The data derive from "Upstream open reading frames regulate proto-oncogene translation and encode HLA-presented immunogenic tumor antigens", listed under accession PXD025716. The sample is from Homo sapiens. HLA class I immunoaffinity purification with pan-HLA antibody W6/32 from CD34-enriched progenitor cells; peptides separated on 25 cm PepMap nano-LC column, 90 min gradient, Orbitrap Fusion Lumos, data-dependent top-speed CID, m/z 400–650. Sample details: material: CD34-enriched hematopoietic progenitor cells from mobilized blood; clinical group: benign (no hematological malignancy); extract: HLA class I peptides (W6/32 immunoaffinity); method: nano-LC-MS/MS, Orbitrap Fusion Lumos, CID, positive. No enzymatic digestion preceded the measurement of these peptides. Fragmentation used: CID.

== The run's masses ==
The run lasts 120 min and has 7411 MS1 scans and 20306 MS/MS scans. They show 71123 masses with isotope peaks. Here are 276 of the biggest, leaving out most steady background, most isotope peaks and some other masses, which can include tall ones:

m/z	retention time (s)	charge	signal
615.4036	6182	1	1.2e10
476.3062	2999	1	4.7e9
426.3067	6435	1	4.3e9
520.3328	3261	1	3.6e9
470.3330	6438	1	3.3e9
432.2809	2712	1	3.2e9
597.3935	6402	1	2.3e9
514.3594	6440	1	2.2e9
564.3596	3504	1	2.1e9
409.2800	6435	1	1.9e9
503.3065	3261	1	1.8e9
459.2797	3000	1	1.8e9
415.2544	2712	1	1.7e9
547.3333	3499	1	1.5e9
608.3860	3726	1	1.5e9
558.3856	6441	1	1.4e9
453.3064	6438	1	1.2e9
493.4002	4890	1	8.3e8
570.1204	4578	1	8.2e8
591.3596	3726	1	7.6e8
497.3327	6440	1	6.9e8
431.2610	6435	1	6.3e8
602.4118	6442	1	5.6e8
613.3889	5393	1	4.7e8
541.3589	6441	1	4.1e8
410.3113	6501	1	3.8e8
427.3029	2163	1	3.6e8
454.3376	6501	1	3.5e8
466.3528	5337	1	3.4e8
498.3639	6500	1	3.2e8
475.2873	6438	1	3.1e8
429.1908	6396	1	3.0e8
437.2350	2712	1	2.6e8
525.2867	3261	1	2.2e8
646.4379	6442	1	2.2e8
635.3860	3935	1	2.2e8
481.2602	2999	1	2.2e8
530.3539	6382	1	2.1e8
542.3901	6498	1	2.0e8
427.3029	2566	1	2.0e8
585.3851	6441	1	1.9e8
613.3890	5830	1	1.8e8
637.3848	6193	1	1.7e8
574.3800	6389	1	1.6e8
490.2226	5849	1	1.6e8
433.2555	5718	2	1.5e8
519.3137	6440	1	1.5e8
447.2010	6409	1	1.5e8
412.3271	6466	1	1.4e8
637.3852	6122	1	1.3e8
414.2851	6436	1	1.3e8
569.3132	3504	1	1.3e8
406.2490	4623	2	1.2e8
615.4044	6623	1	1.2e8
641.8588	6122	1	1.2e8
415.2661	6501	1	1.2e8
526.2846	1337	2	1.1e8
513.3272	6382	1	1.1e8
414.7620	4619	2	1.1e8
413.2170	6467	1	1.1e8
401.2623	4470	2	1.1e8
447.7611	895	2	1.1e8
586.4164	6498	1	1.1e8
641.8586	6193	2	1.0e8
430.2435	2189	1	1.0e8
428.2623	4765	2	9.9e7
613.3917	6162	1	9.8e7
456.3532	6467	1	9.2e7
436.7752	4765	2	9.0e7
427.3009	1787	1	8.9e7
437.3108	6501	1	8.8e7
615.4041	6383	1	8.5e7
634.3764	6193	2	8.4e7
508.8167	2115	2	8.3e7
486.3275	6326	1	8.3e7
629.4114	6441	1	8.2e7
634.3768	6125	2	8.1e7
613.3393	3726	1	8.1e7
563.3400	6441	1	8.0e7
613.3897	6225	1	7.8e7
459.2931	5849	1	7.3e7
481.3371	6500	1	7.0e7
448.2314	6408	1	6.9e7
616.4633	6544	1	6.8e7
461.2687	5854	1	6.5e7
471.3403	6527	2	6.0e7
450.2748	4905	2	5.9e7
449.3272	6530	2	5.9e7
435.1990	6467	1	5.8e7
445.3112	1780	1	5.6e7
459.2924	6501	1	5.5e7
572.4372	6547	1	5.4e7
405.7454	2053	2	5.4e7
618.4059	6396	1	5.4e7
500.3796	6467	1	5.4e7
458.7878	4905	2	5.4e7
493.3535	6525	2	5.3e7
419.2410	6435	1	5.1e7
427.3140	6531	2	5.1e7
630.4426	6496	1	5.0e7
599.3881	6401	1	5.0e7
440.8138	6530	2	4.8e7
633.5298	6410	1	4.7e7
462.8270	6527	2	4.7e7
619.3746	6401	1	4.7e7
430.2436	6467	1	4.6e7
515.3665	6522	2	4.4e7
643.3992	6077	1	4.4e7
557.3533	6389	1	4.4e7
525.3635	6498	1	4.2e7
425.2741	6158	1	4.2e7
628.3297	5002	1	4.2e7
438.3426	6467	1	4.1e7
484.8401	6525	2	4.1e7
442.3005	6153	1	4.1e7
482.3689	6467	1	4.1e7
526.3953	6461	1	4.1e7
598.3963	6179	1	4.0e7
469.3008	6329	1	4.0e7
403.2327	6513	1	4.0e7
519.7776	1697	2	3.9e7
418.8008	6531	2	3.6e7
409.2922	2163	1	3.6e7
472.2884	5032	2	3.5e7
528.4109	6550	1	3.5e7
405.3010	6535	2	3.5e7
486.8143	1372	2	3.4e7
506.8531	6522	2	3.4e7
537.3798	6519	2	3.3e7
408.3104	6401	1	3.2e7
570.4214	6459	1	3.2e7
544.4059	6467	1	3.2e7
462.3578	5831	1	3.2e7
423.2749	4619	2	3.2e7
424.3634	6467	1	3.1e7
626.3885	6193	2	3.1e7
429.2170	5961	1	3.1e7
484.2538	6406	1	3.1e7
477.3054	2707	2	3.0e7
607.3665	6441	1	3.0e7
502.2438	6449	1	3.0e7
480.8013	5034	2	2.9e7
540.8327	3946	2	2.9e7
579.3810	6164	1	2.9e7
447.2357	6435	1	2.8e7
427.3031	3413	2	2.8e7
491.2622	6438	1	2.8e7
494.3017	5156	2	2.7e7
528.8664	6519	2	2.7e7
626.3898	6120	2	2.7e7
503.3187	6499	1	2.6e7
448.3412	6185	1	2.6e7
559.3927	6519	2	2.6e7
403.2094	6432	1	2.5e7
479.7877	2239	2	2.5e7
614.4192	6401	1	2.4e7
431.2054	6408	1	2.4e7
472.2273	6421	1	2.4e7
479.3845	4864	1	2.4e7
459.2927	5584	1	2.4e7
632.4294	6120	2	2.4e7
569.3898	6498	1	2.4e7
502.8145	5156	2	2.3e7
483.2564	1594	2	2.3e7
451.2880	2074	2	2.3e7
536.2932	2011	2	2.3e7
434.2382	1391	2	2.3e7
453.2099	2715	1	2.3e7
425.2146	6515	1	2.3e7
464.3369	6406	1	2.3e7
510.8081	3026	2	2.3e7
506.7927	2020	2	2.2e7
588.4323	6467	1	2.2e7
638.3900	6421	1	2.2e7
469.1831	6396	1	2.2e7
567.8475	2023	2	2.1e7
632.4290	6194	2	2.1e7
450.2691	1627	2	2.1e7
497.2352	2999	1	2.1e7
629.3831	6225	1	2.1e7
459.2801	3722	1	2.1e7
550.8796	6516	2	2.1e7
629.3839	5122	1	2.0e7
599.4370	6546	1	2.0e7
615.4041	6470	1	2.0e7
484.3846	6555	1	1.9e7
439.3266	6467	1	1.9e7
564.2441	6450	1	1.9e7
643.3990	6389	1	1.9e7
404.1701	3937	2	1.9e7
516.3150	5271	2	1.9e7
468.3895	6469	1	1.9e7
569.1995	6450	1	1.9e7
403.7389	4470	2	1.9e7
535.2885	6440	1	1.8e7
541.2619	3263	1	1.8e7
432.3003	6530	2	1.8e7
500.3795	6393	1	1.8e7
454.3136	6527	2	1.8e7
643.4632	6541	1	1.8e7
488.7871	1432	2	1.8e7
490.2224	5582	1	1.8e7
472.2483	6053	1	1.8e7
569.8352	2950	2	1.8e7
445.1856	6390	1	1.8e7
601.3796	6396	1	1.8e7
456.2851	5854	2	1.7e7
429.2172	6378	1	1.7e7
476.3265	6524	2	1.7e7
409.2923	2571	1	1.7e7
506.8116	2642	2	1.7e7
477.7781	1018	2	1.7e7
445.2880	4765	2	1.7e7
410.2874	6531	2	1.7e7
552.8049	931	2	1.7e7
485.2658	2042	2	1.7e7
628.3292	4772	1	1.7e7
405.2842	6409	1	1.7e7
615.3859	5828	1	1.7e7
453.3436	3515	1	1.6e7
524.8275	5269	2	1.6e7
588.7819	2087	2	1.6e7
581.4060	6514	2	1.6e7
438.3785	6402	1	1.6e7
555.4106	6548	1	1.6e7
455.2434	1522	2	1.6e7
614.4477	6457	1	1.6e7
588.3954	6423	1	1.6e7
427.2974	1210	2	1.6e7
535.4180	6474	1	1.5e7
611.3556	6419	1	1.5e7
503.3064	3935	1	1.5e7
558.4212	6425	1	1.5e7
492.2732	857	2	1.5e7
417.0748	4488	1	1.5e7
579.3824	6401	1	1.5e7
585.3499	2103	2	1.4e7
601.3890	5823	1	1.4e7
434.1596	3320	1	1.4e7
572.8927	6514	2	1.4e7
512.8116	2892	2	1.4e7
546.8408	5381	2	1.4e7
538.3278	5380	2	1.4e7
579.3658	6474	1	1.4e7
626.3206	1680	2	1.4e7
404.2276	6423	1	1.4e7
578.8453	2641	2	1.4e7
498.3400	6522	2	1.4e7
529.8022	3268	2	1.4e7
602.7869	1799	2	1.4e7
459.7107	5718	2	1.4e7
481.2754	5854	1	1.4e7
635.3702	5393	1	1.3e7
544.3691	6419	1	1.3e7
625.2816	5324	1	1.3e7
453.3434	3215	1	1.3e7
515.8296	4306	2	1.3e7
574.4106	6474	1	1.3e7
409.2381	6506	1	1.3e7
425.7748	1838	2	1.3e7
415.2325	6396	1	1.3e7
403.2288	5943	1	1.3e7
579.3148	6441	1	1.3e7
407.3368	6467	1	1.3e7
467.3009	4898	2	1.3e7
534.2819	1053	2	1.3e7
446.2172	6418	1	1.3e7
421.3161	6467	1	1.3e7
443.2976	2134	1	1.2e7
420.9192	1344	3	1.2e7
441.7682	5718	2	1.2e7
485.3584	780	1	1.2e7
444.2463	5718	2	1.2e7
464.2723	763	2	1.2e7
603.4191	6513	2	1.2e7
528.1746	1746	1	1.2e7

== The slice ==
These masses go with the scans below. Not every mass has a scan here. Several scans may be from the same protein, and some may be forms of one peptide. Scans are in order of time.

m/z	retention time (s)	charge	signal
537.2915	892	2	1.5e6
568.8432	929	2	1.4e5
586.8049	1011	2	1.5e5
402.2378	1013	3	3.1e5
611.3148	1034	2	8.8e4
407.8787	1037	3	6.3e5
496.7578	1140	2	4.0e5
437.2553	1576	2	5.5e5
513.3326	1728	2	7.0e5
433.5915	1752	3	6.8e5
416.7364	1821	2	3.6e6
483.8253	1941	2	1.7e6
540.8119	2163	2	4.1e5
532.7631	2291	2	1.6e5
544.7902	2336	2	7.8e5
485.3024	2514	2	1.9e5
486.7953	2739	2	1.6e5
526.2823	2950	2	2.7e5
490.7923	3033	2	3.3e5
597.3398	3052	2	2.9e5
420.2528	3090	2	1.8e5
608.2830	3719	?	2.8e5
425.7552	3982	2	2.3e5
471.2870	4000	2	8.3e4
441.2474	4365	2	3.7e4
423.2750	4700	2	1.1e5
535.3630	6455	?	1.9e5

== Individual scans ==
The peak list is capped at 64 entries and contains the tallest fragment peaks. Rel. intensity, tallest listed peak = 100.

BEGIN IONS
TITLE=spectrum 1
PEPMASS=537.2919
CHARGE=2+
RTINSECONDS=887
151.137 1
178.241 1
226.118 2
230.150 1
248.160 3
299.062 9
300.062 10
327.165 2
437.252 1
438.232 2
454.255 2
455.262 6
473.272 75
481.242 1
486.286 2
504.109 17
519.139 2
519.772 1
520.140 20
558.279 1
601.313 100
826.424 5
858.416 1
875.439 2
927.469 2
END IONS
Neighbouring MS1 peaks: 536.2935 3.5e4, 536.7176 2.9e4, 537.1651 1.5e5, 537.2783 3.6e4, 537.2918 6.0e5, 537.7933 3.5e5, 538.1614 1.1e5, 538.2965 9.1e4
Candidates: {"VVMRDPQTK": 0.99}
From: Heterogeneous nuclear ribonucleoprotein A3 (HNRNPA3, P51991)
Ions assigned:
m/z 601.313: b5
m/z 473.272: y4
m/z 455.262: y4-H2O
m/z 826.424: b7
m/z 248.160: y2
m/z 927.469: b8
m/z 327.165: int(PQT)
m/z 875.439: y7
m/z 226.118: int(PQ)
m/z 486.286: b4
m/z 230.150: y2-H2O
m/z 858.416: y7-NH3

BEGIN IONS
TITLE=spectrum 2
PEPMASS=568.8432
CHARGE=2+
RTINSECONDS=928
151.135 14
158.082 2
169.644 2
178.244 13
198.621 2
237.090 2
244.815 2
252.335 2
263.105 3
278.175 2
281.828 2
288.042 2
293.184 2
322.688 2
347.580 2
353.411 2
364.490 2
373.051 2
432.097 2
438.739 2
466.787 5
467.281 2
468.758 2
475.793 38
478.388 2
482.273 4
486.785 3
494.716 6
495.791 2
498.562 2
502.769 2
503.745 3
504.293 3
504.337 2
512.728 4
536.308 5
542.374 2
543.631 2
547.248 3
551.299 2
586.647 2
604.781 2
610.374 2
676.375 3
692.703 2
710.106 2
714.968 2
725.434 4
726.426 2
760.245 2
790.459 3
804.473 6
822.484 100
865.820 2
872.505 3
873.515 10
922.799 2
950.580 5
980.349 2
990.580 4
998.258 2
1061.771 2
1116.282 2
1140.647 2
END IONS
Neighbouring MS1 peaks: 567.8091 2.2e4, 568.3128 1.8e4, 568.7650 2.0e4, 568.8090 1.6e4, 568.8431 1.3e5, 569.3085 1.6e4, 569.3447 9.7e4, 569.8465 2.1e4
Candidates: {"SVKPGAHLTVK": 0.90}
From: Heterogeneous nuclear ribonucleoprotein A3 (HNRNPA3, P51991)
Ions assigned:
m/z 822.484: y8
m/z 475.793: y9(2+)
m/z 804.473: y8-H2O
m/z 466.787: y9-H2O(2+)
m/z 950.580: y9
m/z 725.434: y7
m/z 990.580: b10
m/z 486.785: b10-H2O(2+)
m/z 790.459: b8
m/z 495.791: b10(2+)
m/z 467.281: y9-NH3(2+)

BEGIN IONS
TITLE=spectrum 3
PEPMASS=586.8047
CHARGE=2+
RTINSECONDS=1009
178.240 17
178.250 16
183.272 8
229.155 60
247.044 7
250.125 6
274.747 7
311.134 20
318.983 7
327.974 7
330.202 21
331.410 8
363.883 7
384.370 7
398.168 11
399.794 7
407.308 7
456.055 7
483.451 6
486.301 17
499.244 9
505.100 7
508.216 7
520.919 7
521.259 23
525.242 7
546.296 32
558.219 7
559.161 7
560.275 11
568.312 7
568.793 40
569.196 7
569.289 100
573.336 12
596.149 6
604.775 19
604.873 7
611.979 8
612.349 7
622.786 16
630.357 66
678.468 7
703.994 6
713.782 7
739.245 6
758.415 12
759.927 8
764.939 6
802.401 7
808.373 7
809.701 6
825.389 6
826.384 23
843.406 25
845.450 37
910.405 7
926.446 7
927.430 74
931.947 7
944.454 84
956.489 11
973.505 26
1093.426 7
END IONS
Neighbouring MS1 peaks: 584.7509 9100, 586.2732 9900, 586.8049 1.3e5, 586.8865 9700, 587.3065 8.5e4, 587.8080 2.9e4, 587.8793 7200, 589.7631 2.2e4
Candidates: {"QAQSQGSRTPL": 0.99}
From: Beta/gamma crystallin domain-containing protein 1 (CRYBG1, Q9Y4K1)
Ions assigned:
m/z 944.454: b9
m/z 927.430: b9-NH3
m/z 630.357: y6
m/z 229.155: y2
m/z 845.450: y8
m/z 973.505: y9
m/z 843.406: b8
m/z 521.259: b10(2+)
m/z 826.384: b8-NH3
m/z 330.202: y3
m/z 311.134: b3-NH3
m/z 486.301: y4
m/z 573.336: y5
m/z 758.415: y7
m/z 398.168: b4-NH3
m/z 926.446: b9-H2O
m/z 525.242: b5-H2O
m/z 612.349: y6-H2O
m/z 825.389: b8-H2O

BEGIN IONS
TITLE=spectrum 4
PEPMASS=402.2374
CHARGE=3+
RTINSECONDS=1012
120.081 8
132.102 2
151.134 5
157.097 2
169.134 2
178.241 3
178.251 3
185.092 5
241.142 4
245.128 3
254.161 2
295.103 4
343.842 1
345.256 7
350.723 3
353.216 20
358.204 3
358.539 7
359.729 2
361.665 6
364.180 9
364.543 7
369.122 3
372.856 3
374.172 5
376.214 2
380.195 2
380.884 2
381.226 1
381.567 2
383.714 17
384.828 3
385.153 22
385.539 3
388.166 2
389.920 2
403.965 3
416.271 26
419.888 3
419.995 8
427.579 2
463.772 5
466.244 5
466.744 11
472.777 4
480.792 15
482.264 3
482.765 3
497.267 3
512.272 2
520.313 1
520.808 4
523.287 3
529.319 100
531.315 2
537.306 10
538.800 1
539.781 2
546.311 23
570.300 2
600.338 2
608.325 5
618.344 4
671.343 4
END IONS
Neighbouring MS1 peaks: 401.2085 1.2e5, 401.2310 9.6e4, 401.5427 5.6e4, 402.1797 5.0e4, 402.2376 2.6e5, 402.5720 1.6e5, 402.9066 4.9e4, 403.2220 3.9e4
Candidates: {"FPEKRRMKL": 0.95}
From: Helicase MOV-10 (MOV10, Q9HCE1)
Ions assigned:
m/z 529.319: y8(2+)
m/z 416.271: y6(2+)
m/z 353.216: y8(3+)
m/z 480.792: y7(2+)
m/z 537.306: b8(2+)
m/z 120.081: immonium F
m/z 374.172: b3
m/z 520.808: y8-NH3(2+)
m/z 245.128: b2
m/z 132.102: y1
m/z 520.313: y8-H2O(2+)

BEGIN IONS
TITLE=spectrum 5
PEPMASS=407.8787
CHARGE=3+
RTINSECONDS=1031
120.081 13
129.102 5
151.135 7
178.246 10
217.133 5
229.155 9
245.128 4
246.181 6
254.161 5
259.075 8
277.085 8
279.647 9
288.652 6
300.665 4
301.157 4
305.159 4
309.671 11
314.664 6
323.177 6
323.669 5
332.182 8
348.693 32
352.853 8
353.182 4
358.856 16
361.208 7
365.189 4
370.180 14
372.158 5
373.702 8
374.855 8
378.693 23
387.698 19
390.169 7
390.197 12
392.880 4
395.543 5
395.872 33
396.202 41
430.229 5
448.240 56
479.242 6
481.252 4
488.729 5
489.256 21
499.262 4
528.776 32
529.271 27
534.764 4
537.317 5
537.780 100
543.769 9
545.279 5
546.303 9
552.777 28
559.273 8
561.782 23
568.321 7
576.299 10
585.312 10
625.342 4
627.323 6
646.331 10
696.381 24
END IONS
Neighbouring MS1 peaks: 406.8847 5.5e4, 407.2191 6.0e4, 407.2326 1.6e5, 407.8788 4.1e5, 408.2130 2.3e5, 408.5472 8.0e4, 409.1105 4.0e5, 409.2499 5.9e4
Candidates: {"FPRSGTQSDKV": 0.99}
From: Vigilin (HDLBP, Q00341)
Ions assigned:
m/z 537.780: y10(2+)
m/z 448.240: y4
m/z 528.776: y10-H2O(2+)
m/z 552.777: b10(2+)
m/z 529.271: y10-NH3(2+)
m/z 378.693: b7-H2O(2+)
m/z 489.256: y9(2+)
m/z 387.698: b7(2+)
m/z 358.856: y10(3+)
m/z 120.081: immonium F
m/z 576.299: y5
m/z 646.331: b6
m/z 543.769: b10-H2O(2+)
m/z 279.647: y5-H2O(2+)
m/z 229.155: y2-NH3
m/z 559.273: y5-NH3
m/z 361.208: y3
m/z 314.664: b6-H2O(2+)
m/z 246.181: y2
m/z 627.323: int(PRSGTQ)
m/z 288.652: y5(2+)
m/z 323.669: b6(2+)
m/z 545.279: b5
m/z 430.229: y4-H2O
m/z 254.161: int(PR)
m/z 217.133: a2
m/z 488.729: b9(2+)
m/z 499.262: int(PRSGT)
m/z 245.128: b2

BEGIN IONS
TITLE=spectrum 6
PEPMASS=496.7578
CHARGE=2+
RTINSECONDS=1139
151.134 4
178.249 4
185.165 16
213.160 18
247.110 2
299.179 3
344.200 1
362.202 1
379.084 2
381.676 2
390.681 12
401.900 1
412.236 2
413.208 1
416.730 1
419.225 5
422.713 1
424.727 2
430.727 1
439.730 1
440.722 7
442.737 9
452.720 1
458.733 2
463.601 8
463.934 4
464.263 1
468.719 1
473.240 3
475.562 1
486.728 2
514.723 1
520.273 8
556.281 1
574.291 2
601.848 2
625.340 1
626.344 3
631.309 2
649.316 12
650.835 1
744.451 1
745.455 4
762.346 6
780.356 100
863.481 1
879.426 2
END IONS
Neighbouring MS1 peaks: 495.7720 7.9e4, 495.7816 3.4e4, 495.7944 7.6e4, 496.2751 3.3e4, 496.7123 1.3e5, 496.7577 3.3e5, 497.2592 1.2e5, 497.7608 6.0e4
Candidates: {"IVMETGNTK": 0.99}
From: Pleiotropic regulator 1 (PLRG1, O43660)
Ions assigned:
m/z 780.356: y7
m/z 213.160: b2
m/z 185.165: a2
m/z 390.681: y7(2+)
m/z 649.316: y6
m/z 520.273: y5
m/z 762.346: y7-H2O
m/z 419.225: y4
m/z 473.240: b4
m/z 879.426: y8
m/z 631.309: b6
m/z 574.291: b5
m/z 381.676: y7-H2O(2+)
m/z 344.200: b3
m/z 556.281: b5-H2O
m/z 362.202: y3

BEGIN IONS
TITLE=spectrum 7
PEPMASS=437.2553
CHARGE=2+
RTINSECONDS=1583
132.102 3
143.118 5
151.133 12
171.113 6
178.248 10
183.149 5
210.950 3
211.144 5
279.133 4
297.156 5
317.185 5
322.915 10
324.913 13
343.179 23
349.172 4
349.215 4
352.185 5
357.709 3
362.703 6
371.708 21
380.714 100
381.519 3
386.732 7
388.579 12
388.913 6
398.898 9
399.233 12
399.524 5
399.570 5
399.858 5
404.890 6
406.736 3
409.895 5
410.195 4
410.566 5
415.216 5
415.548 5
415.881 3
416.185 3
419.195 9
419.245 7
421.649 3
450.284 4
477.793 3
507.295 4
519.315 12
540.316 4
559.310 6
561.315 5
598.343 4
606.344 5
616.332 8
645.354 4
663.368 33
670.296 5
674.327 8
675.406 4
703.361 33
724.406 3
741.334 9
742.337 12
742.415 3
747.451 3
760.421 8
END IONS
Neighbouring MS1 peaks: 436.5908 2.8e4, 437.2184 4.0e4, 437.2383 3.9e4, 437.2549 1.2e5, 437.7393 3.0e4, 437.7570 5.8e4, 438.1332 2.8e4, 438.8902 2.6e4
Candidates: {"LPGSGKTTL": 0.99}
From: NEDD4-binding protein 2-like 1 (N4BP2L1, Q5TBK1) (or a close relative)
Ions assigned:
m/z 380.714: y8(2+)
m/z 663.368: y7
m/z 371.708: b8(2+)
m/z 519.315: y5
m/z 760.421: y8
m/z 362.703: b8-H2O(2+)
m/z 211.144: b2
m/z 606.344: y6
m/z 183.149: a2
m/z 540.316: b6
m/z 645.354: y7-H2O
m/z 724.406: b8-H2O
m/z 132.102: y1
m/z 742.415: b8

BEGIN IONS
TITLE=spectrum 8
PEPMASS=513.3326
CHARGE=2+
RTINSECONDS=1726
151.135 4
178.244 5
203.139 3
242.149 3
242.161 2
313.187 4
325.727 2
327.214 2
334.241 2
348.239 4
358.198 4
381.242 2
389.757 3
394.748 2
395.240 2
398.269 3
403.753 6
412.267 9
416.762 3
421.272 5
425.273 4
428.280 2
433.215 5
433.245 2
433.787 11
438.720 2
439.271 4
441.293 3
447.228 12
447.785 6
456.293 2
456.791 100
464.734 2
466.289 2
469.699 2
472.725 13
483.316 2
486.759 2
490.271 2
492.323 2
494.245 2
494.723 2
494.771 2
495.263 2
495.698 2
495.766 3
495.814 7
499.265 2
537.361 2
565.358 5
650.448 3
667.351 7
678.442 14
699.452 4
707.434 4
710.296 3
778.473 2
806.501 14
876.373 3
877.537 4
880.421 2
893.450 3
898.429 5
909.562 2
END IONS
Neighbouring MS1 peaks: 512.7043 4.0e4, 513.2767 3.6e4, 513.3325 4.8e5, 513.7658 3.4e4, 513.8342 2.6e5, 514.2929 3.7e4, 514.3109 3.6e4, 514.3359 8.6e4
Candidates: {"VARRVLQAL": 0.99}
From: Small ribosomal subunit protein eS19 (RPS19, P39019)
Ions assigned:
m/z 806.501: b7-NH3
m/z 678.442: b6-NH3
m/z 412.267: b7(2+)
m/z 403.753: b7-NH3(2+)
m/z 447.785: b8(2+)
m/z 565.358: b5-NH3
m/z 439.271: b8-NH3(2+)
m/z 699.452: y6
m/z 313.187: y3-H2O
m/z 877.537: b8-NH3
m/z 348.239: b6(2+)
m/z 203.139: y2
m/z 909.562: y8-NH3
m/z 483.316: b4
m/z 242.161: b4(2+)
m/z 428.280: y7(2+)
m/z 466.289: b4-NH3
m/z 327.214: b3

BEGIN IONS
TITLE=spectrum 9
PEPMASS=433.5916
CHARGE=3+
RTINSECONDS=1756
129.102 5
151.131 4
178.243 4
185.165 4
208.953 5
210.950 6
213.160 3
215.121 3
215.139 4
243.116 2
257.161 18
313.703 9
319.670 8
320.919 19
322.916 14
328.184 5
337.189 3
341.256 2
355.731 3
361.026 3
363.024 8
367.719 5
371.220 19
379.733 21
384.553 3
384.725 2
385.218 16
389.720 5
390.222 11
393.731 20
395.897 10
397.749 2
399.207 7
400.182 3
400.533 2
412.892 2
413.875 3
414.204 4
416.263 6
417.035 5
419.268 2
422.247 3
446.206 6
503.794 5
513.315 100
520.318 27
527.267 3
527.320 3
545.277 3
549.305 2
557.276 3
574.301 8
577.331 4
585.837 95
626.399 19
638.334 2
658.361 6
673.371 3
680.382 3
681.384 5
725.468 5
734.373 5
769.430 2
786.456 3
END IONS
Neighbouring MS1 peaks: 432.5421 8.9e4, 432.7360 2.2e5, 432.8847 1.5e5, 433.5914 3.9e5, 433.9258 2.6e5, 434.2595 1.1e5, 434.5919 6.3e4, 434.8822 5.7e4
Candidates: {"KMADKVLPQRI": 0.99}
From: SWI/SNF-related matrix-associated actin-dependent regulator of chromatin subfamily D member 2 (SMARCD2, Q92925)
Ions assigned:
m/z 513.315: y4
m/z 585.837: y10(2+)
m/z 520.318: y9(2+)
m/z 393.731: b7(2+)
m/z 626.399: y5
m/z 257.161: y4(2+)
m/z 385.218: b7-NH3(2+)
m/z 313.703: y5(2+)
m/z 574.301: b5
m/z 416.263: y3
m/z 446.206: b4
m/z 725.468: y6
m/z 328.184: b6-H2O(2+)
m/z 185.165: int(VL-CO)
m/z 673.371: b6
m/z 557.276: b5-NH3
m/z 213.160: int(VL)
m/z 786.456: b7
m/z 337.189: b6(2+)
m/z 243.116: b2-NH3
m/z 341.256: int(KVL)
m/z 769.430: b7-NH3
m/z 384.725: b7-H2O(2+)

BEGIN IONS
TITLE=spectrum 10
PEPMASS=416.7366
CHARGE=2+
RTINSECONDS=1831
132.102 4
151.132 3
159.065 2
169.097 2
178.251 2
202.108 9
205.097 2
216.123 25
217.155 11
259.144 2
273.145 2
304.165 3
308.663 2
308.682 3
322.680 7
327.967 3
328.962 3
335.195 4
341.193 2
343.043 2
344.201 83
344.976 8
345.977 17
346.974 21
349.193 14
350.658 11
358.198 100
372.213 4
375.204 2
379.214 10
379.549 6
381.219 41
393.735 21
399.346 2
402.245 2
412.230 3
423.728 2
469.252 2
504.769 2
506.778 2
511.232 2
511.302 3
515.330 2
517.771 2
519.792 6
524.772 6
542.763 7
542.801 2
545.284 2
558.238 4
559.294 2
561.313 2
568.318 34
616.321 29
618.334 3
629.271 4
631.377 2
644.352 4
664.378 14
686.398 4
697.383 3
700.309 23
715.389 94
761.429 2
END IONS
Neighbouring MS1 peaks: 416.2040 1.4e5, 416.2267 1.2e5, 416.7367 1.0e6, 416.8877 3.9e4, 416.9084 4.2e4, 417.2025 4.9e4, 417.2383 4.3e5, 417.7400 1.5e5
Candidates: {"APSRGFVV": 0.99}
From: Vigilin (HDLBP, Q00341)
Ions assigned:
m/z 358.198: b7(2+)
m/z 715.389: b7
m/z 381.219: y7(2+)
m/z 616.321: b6
m/z 664.378: y6
m/z 349.193: b7-H2O(2+)
m/z 217.155: y2
m/z 644.352: int(PSRGFV)
m/z 372.213: y7-H2O(2+)
m/z 697.383: b7-H2O
m/z 412.230: b4
m/z 304.165: int(GFV)
m/z 545.284: int(PSRGF)
m/z 469.252: b5
m/z 169.097: b2
m/z 308.663: b6(2+)
m/z 205.097: int(GF)
m/z 761.429: y7
m/z 341.193: int(PSR)

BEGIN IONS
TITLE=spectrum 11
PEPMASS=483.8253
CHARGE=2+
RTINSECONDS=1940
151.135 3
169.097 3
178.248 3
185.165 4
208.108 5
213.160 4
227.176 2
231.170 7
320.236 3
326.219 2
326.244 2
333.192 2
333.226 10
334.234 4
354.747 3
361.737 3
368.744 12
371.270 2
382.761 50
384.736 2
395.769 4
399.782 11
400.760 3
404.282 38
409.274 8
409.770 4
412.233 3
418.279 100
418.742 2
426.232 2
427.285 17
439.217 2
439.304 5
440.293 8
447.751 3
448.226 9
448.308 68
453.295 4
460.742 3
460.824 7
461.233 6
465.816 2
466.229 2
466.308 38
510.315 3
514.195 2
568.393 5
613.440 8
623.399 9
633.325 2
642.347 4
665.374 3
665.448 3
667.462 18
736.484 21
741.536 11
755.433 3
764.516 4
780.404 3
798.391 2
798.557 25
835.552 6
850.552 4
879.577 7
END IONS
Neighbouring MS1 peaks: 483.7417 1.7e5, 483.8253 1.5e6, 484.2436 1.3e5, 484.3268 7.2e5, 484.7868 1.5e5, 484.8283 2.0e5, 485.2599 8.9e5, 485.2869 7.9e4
Candidates: {"APGKRILVL": 0.99}
From: DNA/RNA-binding protein KIN17 (KIN, O60870)
Ions assigned:
m/z 418.279: b8(2+)
m/z 448.308: y8(2+)
m/z 798.557: y7
m/z 736.484: b7
m/z 368.744: b7(2+)
m/z 741.536: y6
m/z 399.782: y7(2+)
m/z 623.399: b6
m/z 409.274: b8-H2O(2+)
m/z 613.440: y5
m/z 231.170: y2
m/z 835.552: b8
m/z 208.108: b3-H2O
m/z 213.160: y2-H2O
m/z 409.770: b8-NH3(2+)
m/z 169.097: b2
m/z 665.448: int(PGKRIL)
m/z 510.315: b5
m/z 371.270: y6(2+)
m/z 227.176: int(IL)
m/z 326.244: y3-H2O

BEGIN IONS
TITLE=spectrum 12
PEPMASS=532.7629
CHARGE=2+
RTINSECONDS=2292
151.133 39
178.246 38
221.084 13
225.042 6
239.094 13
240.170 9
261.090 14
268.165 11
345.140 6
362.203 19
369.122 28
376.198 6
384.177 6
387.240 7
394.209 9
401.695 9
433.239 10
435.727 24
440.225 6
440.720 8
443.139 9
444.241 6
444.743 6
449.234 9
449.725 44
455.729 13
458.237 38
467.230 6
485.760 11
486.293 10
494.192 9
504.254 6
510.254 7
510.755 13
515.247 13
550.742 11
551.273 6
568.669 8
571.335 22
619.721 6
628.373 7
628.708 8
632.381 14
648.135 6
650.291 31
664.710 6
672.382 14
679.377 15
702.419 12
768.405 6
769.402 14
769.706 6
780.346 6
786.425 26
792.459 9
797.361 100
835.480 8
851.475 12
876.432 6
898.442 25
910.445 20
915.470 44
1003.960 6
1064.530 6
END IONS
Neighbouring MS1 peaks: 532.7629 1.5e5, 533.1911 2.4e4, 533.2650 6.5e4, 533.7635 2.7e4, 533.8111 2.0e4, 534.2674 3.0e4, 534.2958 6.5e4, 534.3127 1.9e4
Candidates: {"GPIFRTNEM": 0.99}
From: Brefeldin A-inhibited guanine nucleotide-exchange protein 1 (ARFGEF1, Q9Y6D6)
Ions assigned:
m/z 797.361: y6
m/z 449.725: b8-NH3(2+)
m/z 915.470: b8
m/z 458.237: b8(2+)
m/z 650.291: y5
m/z 786.425: b7
m/z 898.442: b8-NH3
m/z 571.335: b5
m/z 910.445: y7
m/z 261.090: y2-H2O
m/z 769.402: b7-NH3
m/z 672.382: b6
m/z 455.729: y7(2+)
m/z 268.165: b3
m/z 240.170: a3
m/z 494.192: y4
m/z 449.234: b8-H2O(2+)
m/z 345.140: int(TNE)
m/z 504.254: y8(2+)
Probable co-eluting peptide: ATVIFVASQK (2+), giving y3 362.203, y4 433.239, y6 679.377, b7 702.419, y7 792.459

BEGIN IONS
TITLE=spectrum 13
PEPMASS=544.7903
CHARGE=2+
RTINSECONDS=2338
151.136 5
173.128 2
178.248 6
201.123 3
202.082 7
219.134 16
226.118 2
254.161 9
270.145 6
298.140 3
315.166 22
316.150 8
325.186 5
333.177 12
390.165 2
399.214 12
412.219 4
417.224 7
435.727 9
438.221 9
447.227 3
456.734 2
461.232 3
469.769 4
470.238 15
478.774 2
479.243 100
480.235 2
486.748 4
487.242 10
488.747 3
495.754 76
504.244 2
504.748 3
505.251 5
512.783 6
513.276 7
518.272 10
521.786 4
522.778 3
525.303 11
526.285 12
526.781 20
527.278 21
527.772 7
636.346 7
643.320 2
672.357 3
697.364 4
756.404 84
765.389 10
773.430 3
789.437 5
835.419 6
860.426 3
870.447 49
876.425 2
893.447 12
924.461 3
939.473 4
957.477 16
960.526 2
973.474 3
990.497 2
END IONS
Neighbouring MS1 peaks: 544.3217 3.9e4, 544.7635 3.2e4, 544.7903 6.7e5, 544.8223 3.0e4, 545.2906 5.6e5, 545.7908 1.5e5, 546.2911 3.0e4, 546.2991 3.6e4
Candidates: {"RPYEPINSI": 0.99}
From: General transcription factor 3C polypeptide 2 (GTF3C2, Q8WUA4)
Ions assigned:
m/z 479.243: b8(2+)
m/z 756.404: b6
m/z 870.447: b7
m/z 315.166: y3-H2O
m/z 957.477: b8
m/z 219.134: y2
m/z 470.238: b8-H2O(2+)
m/z 526.285: y5-NH3
m/z 333.177: y3
m/z 399.214: b3-H2O
m/z 525.303: y5-H2O
m/z 435.727: b7(2+)
m/z 254.161: b2
m/z 316.150: y3-NH3
m/z 202.082: int(NS)
m/z 417.224: b3
m/z 835.419: y7
m/z 325.186: int(PIN)
m/z 412.219: int(PINS)
m/z 939.473: b8-H2O
m/z 672.357: y6
m/z 201.123: y2-H2O
m/z 643.320: b5
m/z 390.165: int(PYE)

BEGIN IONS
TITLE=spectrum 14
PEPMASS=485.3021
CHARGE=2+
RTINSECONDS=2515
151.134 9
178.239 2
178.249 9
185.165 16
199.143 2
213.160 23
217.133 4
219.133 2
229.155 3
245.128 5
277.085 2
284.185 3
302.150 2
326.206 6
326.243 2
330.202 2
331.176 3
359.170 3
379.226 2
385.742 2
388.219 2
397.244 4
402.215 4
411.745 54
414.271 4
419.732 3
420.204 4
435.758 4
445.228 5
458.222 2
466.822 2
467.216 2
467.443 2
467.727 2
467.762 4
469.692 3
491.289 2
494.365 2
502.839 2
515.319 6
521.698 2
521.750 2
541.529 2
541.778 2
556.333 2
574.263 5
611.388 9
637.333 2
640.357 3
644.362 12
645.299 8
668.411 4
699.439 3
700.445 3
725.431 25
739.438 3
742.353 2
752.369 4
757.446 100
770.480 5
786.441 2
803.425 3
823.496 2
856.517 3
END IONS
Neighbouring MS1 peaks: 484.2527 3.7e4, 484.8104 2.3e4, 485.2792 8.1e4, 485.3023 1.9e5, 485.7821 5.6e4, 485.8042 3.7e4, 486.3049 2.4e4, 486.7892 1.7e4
Candidates: {"IVIETGPLK": 0.99}
From: DNA/RNA-binding protein KIN17 (KIN, O60870)
Ions assigned:
m/z 757.446: y7
m/z 213.160: b2
m/z 185.165: a2
m/z 644.362: y6
m/z 515.319: y5
m/z 414.271: y4
m/z 397.244: y4-NH3
m/z 739.438: y7-H2O
m/z 856.517: y8
m/z 556.333: b5
m/z 379.226: y7(2+)
m/z 326.243: b3
m/z 823.496: b8

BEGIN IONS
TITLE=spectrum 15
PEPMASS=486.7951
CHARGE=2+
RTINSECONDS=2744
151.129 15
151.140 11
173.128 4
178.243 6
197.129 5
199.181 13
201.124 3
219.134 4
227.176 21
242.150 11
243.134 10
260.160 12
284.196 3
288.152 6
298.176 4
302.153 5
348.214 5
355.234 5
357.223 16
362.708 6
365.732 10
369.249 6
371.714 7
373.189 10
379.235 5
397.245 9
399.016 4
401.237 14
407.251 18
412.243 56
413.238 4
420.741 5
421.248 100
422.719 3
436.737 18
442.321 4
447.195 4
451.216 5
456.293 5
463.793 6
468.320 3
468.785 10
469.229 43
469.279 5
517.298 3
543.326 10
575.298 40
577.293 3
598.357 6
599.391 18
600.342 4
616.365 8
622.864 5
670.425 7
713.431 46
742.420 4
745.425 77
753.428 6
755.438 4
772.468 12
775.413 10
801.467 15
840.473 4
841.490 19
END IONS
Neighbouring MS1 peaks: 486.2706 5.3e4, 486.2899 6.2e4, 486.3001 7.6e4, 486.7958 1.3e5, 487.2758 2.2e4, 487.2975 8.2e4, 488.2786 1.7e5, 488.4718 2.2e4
Candidates: {"TVRVSGLQL": 0.99}
From: Autophagy-related protein 2 homolog A (ATG2A, Q2TAZ0)
Ions assigned:
m/z 421.248: b8(2+)
m/z 412.243: b8-H2O(2+)
m/z 713.431: b7
m/z 841.490: b8
m/z 357.223: b3
m/z 260.160: y2
m/z 772.468: y7
m/z 242.150: y2-H2O
m/z 543.326: b5
m/z 243.134: y2-NH3
m/z 616.365: y6
m/z 598.357: y6-H2O
m/z 355.234: y3-H2O
m/z 456.293: b4
m/z 348.214: b7-H2O(2+)
m/z 173.128: a2
m/z 755.438: y7-NH3
m/z 413.238: y4-NH3
m/z 600.342: b6
m/z 201.124: b2
m/z 517.298: y5

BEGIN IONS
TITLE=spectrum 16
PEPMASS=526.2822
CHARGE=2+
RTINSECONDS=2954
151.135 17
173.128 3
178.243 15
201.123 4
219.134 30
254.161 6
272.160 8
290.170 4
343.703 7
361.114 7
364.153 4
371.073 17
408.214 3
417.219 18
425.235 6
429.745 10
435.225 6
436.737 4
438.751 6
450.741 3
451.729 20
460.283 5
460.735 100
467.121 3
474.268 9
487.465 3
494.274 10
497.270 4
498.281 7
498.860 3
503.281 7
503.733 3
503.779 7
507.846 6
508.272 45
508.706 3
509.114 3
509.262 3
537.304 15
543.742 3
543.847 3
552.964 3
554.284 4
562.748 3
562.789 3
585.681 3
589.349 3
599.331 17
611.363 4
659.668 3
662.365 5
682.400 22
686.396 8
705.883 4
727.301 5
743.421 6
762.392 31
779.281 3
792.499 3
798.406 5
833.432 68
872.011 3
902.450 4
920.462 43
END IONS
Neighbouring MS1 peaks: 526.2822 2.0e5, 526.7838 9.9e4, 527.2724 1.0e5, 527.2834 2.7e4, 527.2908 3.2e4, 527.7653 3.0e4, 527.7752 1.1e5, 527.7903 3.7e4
Candidates: {"RPPFTYASL": 0.99}
From: Forkhead box protein P1 (FOXP1, Q9H334) (or a close relative)
Ions assigned:
m/z 460.735: b8(2+)
m/z 833.432: b7
m/z 920.462: b8
m/z 762.392: b6
m/z 219.134: y2
m/z 451.729: b8-H2O(2+)
m/z 417.219: b7(2+)
m/z 599.331: b5
m/z 272.160: y3-H2O
m/z 498.281: b4
m/z 254.161: b2
m/z 435.225: y4-H2O
m/z 798.406: y7
m/z 902.450: b8-H2O
m/z 554.284: y5
m/z 201.123: y2-H2O
m/z 290.170: y3
m/z 408.214: b7-H2O(2+)

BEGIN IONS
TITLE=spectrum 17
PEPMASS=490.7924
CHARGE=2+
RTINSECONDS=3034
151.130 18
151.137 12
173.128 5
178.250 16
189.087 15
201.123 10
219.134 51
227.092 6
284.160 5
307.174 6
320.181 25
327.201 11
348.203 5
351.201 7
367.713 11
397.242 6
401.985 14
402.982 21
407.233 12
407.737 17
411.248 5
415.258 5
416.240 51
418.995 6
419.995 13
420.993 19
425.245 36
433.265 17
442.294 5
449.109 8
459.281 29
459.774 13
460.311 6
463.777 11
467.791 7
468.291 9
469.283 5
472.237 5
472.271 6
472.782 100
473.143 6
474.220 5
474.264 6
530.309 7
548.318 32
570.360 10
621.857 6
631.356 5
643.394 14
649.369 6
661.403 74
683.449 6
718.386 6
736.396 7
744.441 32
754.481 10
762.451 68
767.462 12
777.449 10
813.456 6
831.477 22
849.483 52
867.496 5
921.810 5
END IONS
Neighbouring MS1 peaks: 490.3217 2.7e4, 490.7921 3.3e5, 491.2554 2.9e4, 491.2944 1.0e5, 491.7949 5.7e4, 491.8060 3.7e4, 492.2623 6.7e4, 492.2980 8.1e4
Candidates: {"LPHTVLTSL": 0.99}
From: E3 ubiquitin-protein ligase RNF26 (RNF26, Q9BY78)
Ions assigned:
m/z 661.403: b6
m/z 762.451: b7
m/z 849.483: b8
m/z 416.240: b8-H2O(2+)
m/z 219.134: y2
m/z 425.245: b8(2+)
m/z 548.318: b5
m/z 744.441: b7-H2O
m/z 320.181: y3
m/z 831.477: b8-H2O
m/z 433.265: y4
m/z 189.087: int(TS)
m/z 643.394: b6-H2O
m/z 201.123: y2-H2O
m/z 530.309: b5-H2O
m/z 649.369: int(PHTVLT)
m/z 348.203: b3
m/z 415.258: y4-H2O
m/z 867.496: y8

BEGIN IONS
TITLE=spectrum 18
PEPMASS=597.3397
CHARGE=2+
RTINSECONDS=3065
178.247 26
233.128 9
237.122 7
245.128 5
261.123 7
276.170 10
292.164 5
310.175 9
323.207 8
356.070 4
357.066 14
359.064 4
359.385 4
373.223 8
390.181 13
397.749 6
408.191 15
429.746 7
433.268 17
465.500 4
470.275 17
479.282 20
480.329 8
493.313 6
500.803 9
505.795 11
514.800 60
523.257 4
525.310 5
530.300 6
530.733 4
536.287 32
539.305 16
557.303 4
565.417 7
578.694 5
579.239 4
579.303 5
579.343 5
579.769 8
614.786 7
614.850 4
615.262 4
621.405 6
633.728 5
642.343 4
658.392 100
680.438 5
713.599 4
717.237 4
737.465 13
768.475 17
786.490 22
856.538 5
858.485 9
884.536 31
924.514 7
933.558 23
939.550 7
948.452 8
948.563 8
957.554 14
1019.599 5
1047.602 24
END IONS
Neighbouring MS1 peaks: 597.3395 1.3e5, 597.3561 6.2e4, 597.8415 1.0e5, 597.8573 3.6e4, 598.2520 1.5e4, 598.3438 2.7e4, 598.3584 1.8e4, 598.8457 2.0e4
Candidates: {"YPFKPPKVAF": 0.99}
From: Ubiquitin-conjugating enzyme E2 D2 (UBE2D2, P62837) (or a close relative)
Ions assigned:
m/z 658.392: y6
m/z 514.800: b9(2+)
m/z 536.287: b4
m/z 933.558: y8
m/z 786.490: y7
m/z 479.282: b8(2+)
m/z 470.275: b8-H2O(2+)
m/z 408.191: b3
m/z 957.554: b8
m/z 390.181: b3-H2O
m/z 505.795: b9-H2O(2+)
m/z 276.170: int(FK)
m/z 858.485: b7
m/z 233.128: a2
m/z 373.223: int(PFK)
m/z 323.207: int(KPP)
m/z 261.123: b2
m/z 939.550: b8-H2O
m/z 237.122: y2
m/z 429.746: b7(2+)
m/z 493.313: int(PPKVA)
m/z 245.128: int(PF)
Probable co-eluting peptide: RLPLISGFYK (2+), giving y2 310.175, b4 480.329, b7 737.465, b8 884.536, y8 924.514, b9 1047.602

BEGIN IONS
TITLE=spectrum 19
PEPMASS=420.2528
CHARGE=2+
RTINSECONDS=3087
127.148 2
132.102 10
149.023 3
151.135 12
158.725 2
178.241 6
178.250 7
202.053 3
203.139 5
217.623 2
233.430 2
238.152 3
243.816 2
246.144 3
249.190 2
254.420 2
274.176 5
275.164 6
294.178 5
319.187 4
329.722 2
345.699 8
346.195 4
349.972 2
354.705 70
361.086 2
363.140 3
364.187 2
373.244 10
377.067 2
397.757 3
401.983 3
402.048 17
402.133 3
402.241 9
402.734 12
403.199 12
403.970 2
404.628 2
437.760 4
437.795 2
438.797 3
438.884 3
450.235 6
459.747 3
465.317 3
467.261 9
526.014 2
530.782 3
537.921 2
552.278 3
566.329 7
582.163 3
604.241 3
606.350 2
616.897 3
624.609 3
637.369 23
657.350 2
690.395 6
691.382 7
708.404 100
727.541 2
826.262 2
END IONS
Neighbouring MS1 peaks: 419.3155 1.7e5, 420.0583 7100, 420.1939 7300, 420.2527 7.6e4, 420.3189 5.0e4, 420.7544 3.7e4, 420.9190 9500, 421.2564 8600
Candidates: {"QPAAVVAAL": 0.99}
From: Probable helicase senataxin (SETX, Q7Z333)
Ions assigned:
m/z 708.404: b8
m/z 637.369: b7
m/z 132.102: y1
m/z 373.244: y4
m/z 467.261: b5
m/z 691.382: b8-NH3
m/z 566.329: b6
m/z 450.235: b5-NH3
m/z 690.395: b8-H2O
m/z 274.176: y3
m/z 203.139: y2

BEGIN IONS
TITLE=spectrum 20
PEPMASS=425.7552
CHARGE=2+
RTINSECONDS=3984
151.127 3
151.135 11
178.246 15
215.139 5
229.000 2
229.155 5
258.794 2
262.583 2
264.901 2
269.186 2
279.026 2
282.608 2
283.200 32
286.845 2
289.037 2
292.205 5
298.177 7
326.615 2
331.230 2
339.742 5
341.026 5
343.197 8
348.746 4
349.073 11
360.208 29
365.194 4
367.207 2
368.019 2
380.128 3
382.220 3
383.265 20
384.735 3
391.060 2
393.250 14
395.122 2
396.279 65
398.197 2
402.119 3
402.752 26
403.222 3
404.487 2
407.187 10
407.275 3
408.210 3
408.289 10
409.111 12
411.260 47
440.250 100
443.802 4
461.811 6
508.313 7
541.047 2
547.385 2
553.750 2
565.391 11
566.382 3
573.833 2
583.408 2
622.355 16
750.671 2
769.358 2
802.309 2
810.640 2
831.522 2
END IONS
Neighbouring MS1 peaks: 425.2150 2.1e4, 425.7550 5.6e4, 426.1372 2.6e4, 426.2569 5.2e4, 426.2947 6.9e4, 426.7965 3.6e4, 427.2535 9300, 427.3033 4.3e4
Candidates: {"LPSLPGGPL": 0.90}
From: Protein FAM234A (FAM234A, Q9H0X4)
Ions assigned:
m/z 440.250: y5
m/z 411.260: b4
m/z 383.265: a4
m/z 622.355: b7
m/z 393.250: b4-H2O
m/z 343.197: y4
m/z 508.313: b5
m/z 298.177: b3
m/z 229.155: y2

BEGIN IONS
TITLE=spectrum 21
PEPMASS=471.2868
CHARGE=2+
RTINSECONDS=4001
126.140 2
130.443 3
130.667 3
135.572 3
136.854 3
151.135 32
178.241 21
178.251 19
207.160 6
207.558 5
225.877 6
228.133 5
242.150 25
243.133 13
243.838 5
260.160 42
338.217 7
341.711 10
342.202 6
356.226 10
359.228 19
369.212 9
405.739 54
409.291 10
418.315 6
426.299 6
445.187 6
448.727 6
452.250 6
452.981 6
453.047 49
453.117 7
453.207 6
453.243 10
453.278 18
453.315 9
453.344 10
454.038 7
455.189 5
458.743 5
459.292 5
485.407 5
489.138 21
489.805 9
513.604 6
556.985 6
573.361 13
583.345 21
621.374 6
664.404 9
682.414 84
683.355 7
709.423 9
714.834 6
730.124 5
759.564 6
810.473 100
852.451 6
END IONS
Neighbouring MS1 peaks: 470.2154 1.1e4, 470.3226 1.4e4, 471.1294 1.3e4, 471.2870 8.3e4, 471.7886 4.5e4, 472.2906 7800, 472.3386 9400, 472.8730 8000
Candidates: {"APTVTLVQL": 0.95}
From: Cyclic AMP-responsive element-binding protein 1 (CREB1, P16220)
Ions assigned:
m/z 810.473: b8
m/z 682.414: b7
m/z 260.160: y2
m/z 242.150: a3
m/z 583.345: b6
m/z 359.228: y3
m/z 573.361: y5
m/z 243.133: y2-NH3
m/z 664.404: b7-H2O
m/z 369.212: b4
m/z 452.250: b5-H2O
m/z 342.202: y3-NH3
m/z 228.133: int(VQ)

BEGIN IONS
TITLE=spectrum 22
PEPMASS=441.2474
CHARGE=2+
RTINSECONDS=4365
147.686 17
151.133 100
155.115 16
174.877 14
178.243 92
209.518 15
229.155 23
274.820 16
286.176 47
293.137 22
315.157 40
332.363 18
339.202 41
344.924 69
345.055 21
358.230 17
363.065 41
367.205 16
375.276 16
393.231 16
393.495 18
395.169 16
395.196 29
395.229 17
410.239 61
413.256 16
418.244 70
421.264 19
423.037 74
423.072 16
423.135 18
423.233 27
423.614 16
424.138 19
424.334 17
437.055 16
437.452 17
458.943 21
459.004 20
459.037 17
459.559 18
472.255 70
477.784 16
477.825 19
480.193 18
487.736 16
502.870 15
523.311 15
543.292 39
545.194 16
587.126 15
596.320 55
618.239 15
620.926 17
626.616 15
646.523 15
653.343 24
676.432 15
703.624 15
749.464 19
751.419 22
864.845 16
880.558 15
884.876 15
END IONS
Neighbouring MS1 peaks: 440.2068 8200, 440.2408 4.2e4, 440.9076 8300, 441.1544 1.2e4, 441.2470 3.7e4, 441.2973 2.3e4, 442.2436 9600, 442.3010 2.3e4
Candidates: {"APGLAWGPL": 0.99}
From: Tumor necrosis factor receptor superfamily member 3 (LTBR, P36941)
Ions assigned:
m/z 472.255: y4
m/z 410.239: b5
m/z 596.320: b6
m/z 286.176: y3
m/z 339.202: b4
m/z 543.292: y5
m/z 653.343: b7
m/z 229.155: y2

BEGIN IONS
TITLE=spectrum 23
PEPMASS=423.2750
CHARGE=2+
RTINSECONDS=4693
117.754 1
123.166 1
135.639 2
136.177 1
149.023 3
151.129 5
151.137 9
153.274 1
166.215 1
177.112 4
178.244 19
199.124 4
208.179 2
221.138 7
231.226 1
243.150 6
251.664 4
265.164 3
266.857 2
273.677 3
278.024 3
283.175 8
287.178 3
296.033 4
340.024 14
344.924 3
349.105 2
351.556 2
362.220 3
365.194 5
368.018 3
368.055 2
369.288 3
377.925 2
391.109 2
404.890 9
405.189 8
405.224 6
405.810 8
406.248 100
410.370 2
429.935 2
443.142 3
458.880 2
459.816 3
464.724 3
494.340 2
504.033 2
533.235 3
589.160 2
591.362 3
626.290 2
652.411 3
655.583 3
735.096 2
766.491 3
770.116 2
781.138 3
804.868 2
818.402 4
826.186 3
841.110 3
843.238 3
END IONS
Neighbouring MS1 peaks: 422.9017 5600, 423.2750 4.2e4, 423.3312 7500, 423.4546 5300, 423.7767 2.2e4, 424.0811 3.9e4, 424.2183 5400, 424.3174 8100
Candidates: no reliable match

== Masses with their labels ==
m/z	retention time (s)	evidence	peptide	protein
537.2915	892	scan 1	VVMRDPQTK	HNRNPA3
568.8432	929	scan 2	SVKPGAHLTVK	HNRNPA3
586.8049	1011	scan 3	QAQSQGSRTPL	CRYBG1
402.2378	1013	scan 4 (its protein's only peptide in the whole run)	FPEKRRMKL	MOV10 (rests on one peptide)
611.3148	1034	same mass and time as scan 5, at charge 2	FPRSGTQSDKV	HDLBP
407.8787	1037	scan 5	FPRSGTQSDKV	HDLBP
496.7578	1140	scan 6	IVMETGNTK	PLRG1
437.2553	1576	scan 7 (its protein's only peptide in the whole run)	LPGSGKTTL	N4BP2L1 (or a close relative) (rests on one peptide)
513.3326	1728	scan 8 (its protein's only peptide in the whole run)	VARRVLQAL	RPS19 (rests on one peptide)
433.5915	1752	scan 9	KMADKVLPQRI	SMARCD2
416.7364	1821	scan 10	APSRGFVV	HDLBP
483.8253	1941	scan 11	APGKRILVL	KIN
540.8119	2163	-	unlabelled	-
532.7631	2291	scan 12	GPIFRTNEM	ARFGEF1
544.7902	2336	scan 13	RPYEPINSI	GTF3C2
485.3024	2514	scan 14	IVIETGPLK	KIN
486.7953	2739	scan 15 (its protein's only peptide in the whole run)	TVRVSGLQL	ATG2A (rests on one peptide)
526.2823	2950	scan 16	RPPFTYASL	FOXP1 (or a close relative)
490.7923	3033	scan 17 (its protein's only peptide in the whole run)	LPHTVLTSL	RNF26 (rests on one peptide)
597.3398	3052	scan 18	YPFKPPKVAF	UBE2D2 (or a close relative)
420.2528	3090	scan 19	QPAAVVAAL	SETX
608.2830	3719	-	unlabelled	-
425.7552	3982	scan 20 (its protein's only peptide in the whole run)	LPSLPGGPL	FAM234A (rests on one peptide)
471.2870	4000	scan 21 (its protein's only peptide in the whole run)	APTVTLVQL	CREB1 (rests on one peptide)
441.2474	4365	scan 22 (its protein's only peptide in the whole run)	APGLAWGPL	LTBR (rests on one peptide)
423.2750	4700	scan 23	unlabelled	-
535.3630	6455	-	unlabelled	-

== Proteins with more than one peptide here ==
- Scans 1 and 2: 2 peptides of Heterogeneous nuclear ribonucleoprotein A3 (HNRNPA3, P51991). These scans cover residues 65-73 and 116-126 of its 378 residues.
- Scans 5 and 10: 2 peptides of Vigilin (HDLBP, Q00341). These scans cover residues 837-847 and 1221-1228 of its 1268 residues.
- Scans 11 and 14: 2 peptides of DNA/RNA-binding protein KIN17 (KIN, O60870). These scans cover residues 338-346 and 369-377 of its 393 residues.